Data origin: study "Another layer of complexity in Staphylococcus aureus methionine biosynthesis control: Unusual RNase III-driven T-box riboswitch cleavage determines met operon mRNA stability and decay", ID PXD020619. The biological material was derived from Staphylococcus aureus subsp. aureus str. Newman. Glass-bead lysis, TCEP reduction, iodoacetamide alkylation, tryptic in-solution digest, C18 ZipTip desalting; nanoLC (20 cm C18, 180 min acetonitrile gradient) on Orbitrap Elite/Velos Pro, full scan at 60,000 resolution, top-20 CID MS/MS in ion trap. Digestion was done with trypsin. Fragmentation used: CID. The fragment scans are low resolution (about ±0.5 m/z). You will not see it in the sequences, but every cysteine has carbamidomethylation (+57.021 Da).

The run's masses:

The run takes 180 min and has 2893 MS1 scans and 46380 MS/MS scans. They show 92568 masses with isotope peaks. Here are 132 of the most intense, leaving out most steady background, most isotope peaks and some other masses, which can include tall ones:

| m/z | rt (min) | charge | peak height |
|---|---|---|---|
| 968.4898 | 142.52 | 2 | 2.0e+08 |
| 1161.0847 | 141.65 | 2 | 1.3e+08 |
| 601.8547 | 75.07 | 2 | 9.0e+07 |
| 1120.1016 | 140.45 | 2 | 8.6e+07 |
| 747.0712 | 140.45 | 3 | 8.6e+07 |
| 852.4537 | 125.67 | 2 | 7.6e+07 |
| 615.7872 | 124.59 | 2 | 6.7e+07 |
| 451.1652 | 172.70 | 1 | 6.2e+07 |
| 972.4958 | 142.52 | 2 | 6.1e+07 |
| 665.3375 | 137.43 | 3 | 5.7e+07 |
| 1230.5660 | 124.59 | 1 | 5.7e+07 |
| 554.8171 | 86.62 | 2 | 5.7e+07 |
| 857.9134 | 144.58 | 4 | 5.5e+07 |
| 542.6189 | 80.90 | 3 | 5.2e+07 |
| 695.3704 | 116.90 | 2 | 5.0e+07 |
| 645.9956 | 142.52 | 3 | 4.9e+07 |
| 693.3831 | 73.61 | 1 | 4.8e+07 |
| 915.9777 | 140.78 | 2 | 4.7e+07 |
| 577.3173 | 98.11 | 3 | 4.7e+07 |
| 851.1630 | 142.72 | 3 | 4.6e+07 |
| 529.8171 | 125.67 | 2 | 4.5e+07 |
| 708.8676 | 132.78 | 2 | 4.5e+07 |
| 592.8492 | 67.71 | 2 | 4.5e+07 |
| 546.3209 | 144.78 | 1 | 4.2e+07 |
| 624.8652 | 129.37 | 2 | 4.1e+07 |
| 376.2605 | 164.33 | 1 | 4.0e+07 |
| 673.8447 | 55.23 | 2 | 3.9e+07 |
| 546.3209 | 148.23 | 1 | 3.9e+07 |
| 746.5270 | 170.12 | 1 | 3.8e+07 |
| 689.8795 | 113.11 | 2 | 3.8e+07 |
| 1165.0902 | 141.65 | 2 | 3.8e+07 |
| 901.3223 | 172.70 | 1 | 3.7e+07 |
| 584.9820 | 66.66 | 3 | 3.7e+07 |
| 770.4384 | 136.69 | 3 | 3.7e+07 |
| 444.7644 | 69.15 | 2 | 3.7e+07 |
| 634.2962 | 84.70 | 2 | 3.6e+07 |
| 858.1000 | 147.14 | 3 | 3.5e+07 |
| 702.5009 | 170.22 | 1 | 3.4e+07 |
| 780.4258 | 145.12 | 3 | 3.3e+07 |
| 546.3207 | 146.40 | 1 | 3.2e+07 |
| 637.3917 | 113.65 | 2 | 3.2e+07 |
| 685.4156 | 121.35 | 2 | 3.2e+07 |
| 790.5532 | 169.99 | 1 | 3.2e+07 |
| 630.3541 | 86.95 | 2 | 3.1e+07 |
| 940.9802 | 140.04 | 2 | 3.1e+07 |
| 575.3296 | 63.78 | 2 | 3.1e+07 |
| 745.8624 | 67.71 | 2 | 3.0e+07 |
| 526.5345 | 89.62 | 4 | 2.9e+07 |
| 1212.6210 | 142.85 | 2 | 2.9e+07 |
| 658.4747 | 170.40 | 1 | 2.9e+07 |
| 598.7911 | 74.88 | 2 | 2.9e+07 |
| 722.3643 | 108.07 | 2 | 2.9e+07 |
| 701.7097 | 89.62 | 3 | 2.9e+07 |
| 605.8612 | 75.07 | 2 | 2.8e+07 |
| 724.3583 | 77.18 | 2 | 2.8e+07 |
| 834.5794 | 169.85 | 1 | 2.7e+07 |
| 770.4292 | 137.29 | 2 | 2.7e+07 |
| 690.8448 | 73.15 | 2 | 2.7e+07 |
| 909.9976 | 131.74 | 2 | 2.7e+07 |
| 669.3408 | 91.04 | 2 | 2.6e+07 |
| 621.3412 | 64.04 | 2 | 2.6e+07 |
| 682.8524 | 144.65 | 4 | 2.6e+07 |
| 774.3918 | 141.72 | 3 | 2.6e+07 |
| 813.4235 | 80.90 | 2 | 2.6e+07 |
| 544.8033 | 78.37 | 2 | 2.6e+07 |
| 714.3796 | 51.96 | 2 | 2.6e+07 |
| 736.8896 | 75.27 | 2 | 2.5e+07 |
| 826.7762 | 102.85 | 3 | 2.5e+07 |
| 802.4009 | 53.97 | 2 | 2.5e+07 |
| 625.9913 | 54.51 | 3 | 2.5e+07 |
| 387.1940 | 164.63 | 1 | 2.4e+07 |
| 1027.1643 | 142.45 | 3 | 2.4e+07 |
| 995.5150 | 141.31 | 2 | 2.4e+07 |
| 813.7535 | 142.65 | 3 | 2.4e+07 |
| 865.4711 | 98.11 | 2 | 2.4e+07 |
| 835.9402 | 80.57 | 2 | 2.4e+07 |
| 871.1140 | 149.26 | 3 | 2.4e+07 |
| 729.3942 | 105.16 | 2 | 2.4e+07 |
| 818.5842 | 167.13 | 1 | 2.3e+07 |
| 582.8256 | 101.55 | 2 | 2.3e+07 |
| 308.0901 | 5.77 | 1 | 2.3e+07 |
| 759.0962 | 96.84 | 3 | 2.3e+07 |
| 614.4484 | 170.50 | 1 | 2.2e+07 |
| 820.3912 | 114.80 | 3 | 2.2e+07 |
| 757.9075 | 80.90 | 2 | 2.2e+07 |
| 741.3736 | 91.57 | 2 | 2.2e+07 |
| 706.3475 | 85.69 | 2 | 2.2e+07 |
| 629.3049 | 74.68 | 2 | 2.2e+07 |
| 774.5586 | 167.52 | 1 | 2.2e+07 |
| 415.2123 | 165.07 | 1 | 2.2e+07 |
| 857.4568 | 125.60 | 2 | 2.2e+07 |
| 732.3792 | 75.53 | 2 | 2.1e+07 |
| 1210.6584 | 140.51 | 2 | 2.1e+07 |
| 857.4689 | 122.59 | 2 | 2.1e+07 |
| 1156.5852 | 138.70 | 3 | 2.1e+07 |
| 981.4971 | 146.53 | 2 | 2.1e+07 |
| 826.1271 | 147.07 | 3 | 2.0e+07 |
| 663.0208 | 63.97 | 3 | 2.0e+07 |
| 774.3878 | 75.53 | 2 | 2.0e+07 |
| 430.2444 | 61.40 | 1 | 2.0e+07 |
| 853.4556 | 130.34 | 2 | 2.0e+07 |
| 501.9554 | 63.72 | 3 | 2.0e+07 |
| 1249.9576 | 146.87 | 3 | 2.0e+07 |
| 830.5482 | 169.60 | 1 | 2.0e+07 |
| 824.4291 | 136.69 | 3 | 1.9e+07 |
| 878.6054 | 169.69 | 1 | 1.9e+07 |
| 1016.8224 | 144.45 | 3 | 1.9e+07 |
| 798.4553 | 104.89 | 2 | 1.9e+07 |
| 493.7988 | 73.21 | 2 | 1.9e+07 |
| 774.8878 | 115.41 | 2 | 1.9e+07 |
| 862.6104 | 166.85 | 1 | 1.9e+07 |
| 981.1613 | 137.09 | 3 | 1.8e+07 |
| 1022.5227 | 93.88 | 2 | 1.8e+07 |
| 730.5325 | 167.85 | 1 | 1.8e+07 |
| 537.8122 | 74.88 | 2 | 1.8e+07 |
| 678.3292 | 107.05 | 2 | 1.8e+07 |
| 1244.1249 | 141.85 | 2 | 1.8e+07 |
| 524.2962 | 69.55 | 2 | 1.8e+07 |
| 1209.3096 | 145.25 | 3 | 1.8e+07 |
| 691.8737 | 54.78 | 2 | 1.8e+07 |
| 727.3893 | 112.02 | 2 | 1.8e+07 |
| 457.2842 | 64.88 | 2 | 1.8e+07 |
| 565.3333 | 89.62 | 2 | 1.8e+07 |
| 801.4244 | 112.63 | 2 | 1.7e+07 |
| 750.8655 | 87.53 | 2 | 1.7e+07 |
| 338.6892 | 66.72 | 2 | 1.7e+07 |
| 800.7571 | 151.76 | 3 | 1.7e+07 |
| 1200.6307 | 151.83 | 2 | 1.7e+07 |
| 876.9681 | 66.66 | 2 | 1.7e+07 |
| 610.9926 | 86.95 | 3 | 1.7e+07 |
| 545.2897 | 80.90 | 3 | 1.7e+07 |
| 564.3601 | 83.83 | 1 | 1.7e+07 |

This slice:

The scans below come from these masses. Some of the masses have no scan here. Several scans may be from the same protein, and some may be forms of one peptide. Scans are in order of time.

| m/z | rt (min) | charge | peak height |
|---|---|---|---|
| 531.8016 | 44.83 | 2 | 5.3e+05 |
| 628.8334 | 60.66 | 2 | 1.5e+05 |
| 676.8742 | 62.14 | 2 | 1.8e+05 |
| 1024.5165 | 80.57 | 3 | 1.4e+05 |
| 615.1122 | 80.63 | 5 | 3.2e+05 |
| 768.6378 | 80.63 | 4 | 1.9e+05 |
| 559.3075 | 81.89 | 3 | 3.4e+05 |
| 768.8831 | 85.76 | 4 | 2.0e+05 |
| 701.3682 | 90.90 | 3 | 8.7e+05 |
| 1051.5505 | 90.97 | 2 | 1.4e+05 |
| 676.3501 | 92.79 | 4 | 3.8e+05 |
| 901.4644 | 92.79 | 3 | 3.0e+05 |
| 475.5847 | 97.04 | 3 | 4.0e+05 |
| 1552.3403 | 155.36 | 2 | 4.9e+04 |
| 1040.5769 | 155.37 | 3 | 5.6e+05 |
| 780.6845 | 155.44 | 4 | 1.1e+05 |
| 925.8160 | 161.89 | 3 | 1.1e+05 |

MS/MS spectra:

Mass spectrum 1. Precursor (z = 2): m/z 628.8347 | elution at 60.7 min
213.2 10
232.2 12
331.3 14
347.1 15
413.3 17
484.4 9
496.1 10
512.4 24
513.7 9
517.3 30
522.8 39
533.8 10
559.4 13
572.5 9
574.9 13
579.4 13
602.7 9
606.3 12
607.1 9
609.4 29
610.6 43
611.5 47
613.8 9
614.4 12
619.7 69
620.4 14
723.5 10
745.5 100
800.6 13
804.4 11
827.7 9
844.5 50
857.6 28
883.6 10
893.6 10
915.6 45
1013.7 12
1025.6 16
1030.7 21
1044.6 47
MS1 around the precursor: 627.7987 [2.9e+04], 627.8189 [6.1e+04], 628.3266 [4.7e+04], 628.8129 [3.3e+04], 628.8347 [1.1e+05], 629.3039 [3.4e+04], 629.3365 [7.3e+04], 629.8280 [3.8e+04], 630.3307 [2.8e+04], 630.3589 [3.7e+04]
Explained peaks:
232.2  y2
347.1  y3
517.3  y5
745.5  y7
844.5  y8
915.6  y9
1044.6  y10
522.8  y10(2+)
579.4  y11(2+)
213.2  b2
413.3  b4
512.4  b5
1025.6  b10
609.4  b6-17
723.5  b7-17
893.6  b9-17
484.4  a5
619.7  precursor-18(2+)
Proposed sequence: VLEAVNNGLDGR - 0.99
From: Putative long chain fatty acid-CoA ligase VraA (NWMN_0123, A0A0H3K687)

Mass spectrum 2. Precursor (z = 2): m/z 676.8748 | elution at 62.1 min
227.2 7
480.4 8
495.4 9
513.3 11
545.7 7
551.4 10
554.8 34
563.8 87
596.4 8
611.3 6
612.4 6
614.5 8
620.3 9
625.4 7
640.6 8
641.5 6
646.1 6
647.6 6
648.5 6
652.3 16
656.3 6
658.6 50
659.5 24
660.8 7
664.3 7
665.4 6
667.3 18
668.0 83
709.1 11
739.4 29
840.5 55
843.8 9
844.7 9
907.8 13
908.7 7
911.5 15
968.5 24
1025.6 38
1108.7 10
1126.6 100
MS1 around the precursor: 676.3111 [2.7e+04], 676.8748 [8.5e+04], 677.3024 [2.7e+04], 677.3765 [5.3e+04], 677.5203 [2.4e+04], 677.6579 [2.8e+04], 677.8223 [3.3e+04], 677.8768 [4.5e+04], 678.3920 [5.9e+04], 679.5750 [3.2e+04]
Explained peaks:
480.4  y4
551.4  y5
652.3  y6
739.4  y7
840.5  y8
911.5  y9
968.5  y10
1025.6  y11
1126.6  y12
563.8  y12(2+)
620.3  y13(2+)
227.2  b2
513.3  b6
614.5  b7
1108.7  y12-18
554.8  y12-18(2+)
495.4  b6-18
596.4  b7-18
668.0  precursor-18(2+)
Proposed sequence: LITGGATSTASFVK - 0.99
From: Putative long chain fatty acid-CoA ligase VraA (NWMN_0123, A0A0H3K687)

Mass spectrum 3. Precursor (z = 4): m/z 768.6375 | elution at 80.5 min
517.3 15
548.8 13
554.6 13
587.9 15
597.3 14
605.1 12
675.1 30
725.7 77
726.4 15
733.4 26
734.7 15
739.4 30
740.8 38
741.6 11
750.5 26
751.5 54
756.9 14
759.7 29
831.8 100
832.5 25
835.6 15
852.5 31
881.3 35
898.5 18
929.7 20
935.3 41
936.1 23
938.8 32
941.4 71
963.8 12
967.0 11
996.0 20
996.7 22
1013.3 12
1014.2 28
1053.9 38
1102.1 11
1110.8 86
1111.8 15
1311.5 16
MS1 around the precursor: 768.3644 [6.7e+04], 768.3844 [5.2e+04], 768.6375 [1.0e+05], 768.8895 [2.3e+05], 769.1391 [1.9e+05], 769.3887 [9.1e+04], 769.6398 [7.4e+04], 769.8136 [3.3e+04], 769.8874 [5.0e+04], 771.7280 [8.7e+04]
Explained peaks:
675.1  y11(2+)
725.7  y12(2+)
517.3  y13(3+)
831.8  y14(2+)
881.3  y15(2+)
587.9  y15(3+)
938.8  y16(2+)
996.0  y17(2+)
1053.9  y18(2+)
1110.8  y19(2+)
740.8  y19(3+)
898.5  y24(3+)
941.4  y25(3+)
739.4  b7
852.5  b8
1311.5  b12
929.7  y16-18(2+)
835.6  y22(3+) or b8-17
Proposed sequence: HIESTNGINDDDVIVTHDAVRPFLTHR - 0.99
From: Ribitol-5-phosphate cytidylyltransferase 1 (tarI1, Q99WW8)

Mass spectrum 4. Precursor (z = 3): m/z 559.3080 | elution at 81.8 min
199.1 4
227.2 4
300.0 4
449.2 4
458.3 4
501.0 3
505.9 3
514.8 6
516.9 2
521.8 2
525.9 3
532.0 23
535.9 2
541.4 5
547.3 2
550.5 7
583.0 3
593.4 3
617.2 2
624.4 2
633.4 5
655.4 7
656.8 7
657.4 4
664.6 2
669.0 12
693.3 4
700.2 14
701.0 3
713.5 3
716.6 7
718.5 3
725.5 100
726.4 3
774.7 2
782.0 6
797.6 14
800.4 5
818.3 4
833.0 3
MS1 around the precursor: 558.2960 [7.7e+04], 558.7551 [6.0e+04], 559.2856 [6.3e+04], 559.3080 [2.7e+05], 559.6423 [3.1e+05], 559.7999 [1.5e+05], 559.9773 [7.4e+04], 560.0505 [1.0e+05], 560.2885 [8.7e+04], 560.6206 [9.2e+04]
Explained peaks:
669.0  y11(2+)
725.5  y12(2+)
782.0  y13(2+)
227.2  b2
199.1  a2
Proposed sequence: IIIATPQQWMTHTK[Label:13C(6)15N(2)] - 0.85; or none of these - 0.15
From: Ribitol-5-phosphate cytidylyltransferase 1 (tarI1, Q99WW8)

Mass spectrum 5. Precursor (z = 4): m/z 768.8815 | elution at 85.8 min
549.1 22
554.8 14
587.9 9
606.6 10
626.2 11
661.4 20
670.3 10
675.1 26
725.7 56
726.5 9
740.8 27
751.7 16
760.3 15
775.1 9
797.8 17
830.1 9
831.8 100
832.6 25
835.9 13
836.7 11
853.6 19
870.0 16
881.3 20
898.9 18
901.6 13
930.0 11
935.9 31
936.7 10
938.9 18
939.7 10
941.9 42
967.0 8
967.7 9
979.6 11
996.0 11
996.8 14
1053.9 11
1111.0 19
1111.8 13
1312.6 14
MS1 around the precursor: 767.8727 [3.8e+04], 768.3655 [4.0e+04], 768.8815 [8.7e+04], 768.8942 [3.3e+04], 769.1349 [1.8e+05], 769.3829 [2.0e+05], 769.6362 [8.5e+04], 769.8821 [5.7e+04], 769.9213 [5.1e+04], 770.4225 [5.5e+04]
Against scan 3, the neutral mass is about 0.98 Da heavier. Shared peaks include scan 3's y15(2+), y15(3+), y16(2+), y17(2+), y18(2+), y19(2+), y19(3+) and y25(3+).
Explained peaks:
606.6  y10(2+)
675.1  y11(2+)
725.7  y12(2+)
775.1  y13(2+)
831.8  y14(2+)
554.8  y14(3+)
881.3  y15(2+)
587.9  y15(3+)
938.9  y16(2+)
626.2  y16(3+)
996.0  y17(2+)
1053.9  y18(2+)
1111.0  y19(2+)
740.8  y19(3+)
835.9  y22(3+)
941.9  y25(3+)
853.6  b8
1312.6  b12
967.0  b26(3+)
Proposed sequence: HIESTN[Deamidated]GINDDDVIVTHDAVRPFLTHR - 0.55; or HIESTNGIN[Deamidated]DDDVIVTHDAVRPFLTHR - 0.10; or none of these - 0.35
The fragments leave the site open.
From: Ribitol-5-phosphate cytidylyltransferase 1 (tarI1, Q99WW8), if the peptide is right

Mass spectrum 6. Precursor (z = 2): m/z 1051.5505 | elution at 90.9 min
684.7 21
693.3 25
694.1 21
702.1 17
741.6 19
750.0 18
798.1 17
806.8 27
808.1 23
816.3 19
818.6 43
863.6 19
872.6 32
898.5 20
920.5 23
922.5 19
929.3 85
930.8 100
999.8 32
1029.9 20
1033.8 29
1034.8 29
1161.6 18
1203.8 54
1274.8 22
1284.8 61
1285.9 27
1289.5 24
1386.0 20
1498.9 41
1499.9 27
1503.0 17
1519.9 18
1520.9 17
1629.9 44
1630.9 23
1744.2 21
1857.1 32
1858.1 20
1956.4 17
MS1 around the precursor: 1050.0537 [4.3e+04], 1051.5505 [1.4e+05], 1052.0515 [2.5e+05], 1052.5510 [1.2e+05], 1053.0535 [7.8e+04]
Explained peaks:
818.6  y7
1203.8  y10
1519.9  y14
930.8  y17(2+)
1284.8  b12
1498.9  b14
750.0  b14(2+)
1629.9  b15
872.6  b16(2+)
1857.1  b17
929.3  b17(2+)
1285.9  b12 iso1
1499.9  b14 iso1
1520.9  y14 iso1
1858.1  b17 iso1
Proposed sequence: IEVIQGGSDRNDTIMNIVK - 0.99
From: Ribitol-5-phosphate cytidylyltransferase 1 (tarI1, Q99WW8)

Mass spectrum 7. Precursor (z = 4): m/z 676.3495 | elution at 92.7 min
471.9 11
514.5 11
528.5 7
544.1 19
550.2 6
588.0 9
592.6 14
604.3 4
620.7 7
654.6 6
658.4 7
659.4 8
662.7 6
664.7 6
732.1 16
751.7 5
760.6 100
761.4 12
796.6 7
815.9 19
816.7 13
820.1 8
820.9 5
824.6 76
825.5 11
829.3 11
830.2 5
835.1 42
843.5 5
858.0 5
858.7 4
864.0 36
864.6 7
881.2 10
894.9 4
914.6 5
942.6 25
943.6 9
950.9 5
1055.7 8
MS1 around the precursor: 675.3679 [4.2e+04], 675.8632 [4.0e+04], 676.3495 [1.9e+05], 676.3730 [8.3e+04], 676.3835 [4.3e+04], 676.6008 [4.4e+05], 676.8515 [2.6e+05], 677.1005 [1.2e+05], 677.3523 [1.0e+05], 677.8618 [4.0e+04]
Explained peaks:
604.3  y5
732.1  y13(2+)
760.6  y14(2+)
824.6  y15(2+)
881.2  y16(2+)
588.0  y16(3+)
835.1  y22(3+)
864.0  y23(3+)
843.5  b7
942.6  b8
471.9  b8(2+)
1055.7  b9
528.5  b9(2+)
592.6  b10(2+)
943.6  b8 iso1
Proposed sequence: ISDERIEVIQGGSDRNDTIMNIVK - 0.99
From: Ribitol-5-phosphate cytidylyltransferase 1 (tarI1, Q99WW8)

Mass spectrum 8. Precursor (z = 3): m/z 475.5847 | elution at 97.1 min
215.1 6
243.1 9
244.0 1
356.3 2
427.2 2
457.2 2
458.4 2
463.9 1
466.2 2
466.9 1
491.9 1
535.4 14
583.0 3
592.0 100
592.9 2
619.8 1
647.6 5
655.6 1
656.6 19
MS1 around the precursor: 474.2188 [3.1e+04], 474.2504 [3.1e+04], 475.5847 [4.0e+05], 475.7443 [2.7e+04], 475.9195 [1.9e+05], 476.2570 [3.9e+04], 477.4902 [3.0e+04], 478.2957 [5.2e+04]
Explained peaks:
535.4  y9(2+)
592.0  y10(2+)
656.6  y11(2+)
243.1  b2
356.3  b3
583.0  y10-18(2+)
215.1  a2
Proposed sequence: IELSEVEHALER - 0.90
From: Putative long chain fatty acid-CoA ligase VraA (NWMN_0123, A0A0H3K687)

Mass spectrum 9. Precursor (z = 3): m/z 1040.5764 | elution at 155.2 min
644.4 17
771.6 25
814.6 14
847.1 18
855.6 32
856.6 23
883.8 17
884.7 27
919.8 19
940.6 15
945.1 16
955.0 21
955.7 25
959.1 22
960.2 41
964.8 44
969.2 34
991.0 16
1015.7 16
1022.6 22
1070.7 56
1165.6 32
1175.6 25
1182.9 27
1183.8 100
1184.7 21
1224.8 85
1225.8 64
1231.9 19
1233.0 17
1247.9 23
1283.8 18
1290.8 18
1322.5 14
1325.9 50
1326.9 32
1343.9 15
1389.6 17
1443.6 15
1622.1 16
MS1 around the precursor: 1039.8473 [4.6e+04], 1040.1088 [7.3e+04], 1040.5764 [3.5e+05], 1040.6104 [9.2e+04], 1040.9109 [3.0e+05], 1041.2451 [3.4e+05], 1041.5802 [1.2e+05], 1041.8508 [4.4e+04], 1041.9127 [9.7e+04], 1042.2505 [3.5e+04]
Explained peaks:
771.6  y7
884.7  y8
955.7  y9
1070.7  y10
1183.8  y11
945.1  y18(2+)
1231.9  b11
1622.1  b15
919.8  b17(2+)
969.2  b18(2+)
1175.6  b22(2+)
1389.6  b26(2+)
960.2  b18-18(2+)
1184.7  y11 iso1
Proposed sequence: IIK[Label:13C(6)15N(2)]ENIQAALEYGAVDTVIDAIDTIVTSK[Label:13C(6)15N(2)] - 0.90
From: Ribitol-5-phosphate cytidylyltransferase 1 (tarI1, Q99WW8)

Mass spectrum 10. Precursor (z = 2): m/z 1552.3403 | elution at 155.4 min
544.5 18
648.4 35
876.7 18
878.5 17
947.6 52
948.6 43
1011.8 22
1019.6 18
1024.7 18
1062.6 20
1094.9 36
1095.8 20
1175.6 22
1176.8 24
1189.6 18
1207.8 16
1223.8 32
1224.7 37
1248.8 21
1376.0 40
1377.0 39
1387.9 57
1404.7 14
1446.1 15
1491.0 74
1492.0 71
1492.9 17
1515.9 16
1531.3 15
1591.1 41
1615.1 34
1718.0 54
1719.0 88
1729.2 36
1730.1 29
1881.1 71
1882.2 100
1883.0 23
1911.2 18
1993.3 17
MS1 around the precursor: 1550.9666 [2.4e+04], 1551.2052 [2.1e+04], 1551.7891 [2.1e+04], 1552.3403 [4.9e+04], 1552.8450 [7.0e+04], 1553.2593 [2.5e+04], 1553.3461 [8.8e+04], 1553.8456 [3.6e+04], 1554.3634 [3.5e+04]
Explained peaks:
648.4  y6
876.7  y8
947.6  y9
1062.6  y10
1175.6  y11
1376.0  y13
1491.0  y14
1718.0  y17
1881.1  y18
1094.9  b10
1223.8  b11
1729.2  b16
1911.2  b18-18
1095.8  b10 iso1
1377.0  y13 iso1
1492.0  y14 iso1
1730.1  b16 iso1
1882.2  y18 iso1
Proposed sequence: IIKENIQAALEYGAVDTVIDAIDTIVTSK - 0.90
From: Ribitol-5-phosphate cytidylyltransferase 1 (tarI1, Q99WW8)

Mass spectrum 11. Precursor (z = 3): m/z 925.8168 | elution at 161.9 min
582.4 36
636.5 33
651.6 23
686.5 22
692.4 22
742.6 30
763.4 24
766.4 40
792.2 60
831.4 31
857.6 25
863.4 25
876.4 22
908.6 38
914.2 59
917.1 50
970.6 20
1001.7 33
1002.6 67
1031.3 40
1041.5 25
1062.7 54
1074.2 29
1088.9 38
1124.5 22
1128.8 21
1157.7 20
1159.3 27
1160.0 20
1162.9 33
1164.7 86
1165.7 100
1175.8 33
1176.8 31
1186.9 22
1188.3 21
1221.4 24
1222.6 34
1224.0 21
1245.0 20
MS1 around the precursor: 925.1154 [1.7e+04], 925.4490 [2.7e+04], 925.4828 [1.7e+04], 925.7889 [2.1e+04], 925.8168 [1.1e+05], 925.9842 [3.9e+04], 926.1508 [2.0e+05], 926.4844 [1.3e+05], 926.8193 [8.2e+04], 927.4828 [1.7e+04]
Explained peaks:
763.4  y7
876.4  y8
1062.7  y10
1175.8  y11
831.4  y16(2+)
582.4  b5
766.4  b7
1186.9  b11
857.6  b16(2+)
1221.4  b23(2+)
1157.7  y11-18
1188.3  y23-18(2+)
1245.0  y24-18(2+)
1041.5  b9-17
742.6  b14-18(2+)
792.2  b15-18(2+)
1162.9  b22-18(2+)
Proposed sequence: [Delta:H(2)C(2)]-ENIQAALEYGAVDTVIDAIDTIVTSK - 0.40; or none of these - 0.60
From: Ribitol-5-phosphate cytidylyltransferase 1 (tarI1, Q99WW8), if the peptide is right

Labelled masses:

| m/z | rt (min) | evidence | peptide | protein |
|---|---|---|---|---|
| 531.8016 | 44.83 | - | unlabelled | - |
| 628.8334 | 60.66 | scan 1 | VLEAVNNGLDGR | Putative long chain fatty acid-CoA ligase VraA (A0A0H3K687) |
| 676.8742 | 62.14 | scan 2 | LITGGATSTASFVK | Putative long chain fatty acid-CoA ligase VraA (A0A0H3K687) |
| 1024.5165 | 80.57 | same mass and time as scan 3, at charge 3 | HIESTNGINDDDVIVTHDAVRPFLTHR | tarI1 |
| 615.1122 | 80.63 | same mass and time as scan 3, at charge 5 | HIESTNGINDDDVIVTHDAVRPFLTHR | tarI1 |
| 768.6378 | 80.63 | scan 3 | HIESTNGINDDDVIVTHDAVRPFLTHR | tarI1 |
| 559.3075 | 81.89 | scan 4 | IIIATPQQWMTHTK[Label:13C(6)15N(2)] | tarI1 |
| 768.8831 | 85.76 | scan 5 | HIESTN[Deamidated]GINDDDVIVTHDAVRPFLTHR (uncertain) | tarI1, if the peptide is right |
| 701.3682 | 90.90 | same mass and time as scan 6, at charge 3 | IEVIQGGSDRNDTIMNIVK | tarI1 |
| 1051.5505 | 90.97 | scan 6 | IEVIQGGSDRNDTIMNIVK | tarI1 |
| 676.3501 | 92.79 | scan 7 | ISDERIEVIQGGSDRNDTIMNIVK | tarI1 |
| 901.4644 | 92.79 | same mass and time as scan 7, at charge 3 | ISDERIEVIQGGSDRNDTIMNIVK | tarI1 |
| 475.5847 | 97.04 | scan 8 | IELSEVEHALER | Putative long chain fatty acid-CoA ligase VraA (A0A0H3K687) |
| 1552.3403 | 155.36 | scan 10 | IIKENIQAALEYGAVDTVIDAIDTIVTSK | tarI1 |
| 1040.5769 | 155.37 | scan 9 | IIK[Label:13C(6)15N(2)]ENIQAALEYGAVDTVIDAIDTIVTSK[Label:13C(6)15N(2)] | tarI1 |
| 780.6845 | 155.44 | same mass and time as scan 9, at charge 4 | IIK[Label:13C(6)15N(2)]ENIQAALEYGAVDTVIDAIDTIVTSK[Label:13C(6)15N(2)] | tarI1 |
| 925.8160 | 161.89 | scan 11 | [Delta:H(2)C(2)]-ENIQAALEYGAVDTVIDAIDTIVTSK (only a guess) | tarI1, if the peptide is right |

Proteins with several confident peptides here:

- Scans 1, 2 and 8: 3 peptides of Putative long chain fatty acid-CoA ligase VraA (NWMN_0123, A0A0H3K687). These scans cover residues 809-820, 1695-1708 and 2212-2223 of its 2389 residues.
- Scans 3, 4, 6, 7, 9 and 10: 5 peptides of Ribitol-5-phosphate cytidylyltransferase 1 (tarI1, Q99WW8). These scans cover residues 49-62 and 70-149 of its 238 residues. Scans 5 and 11 may belong here too.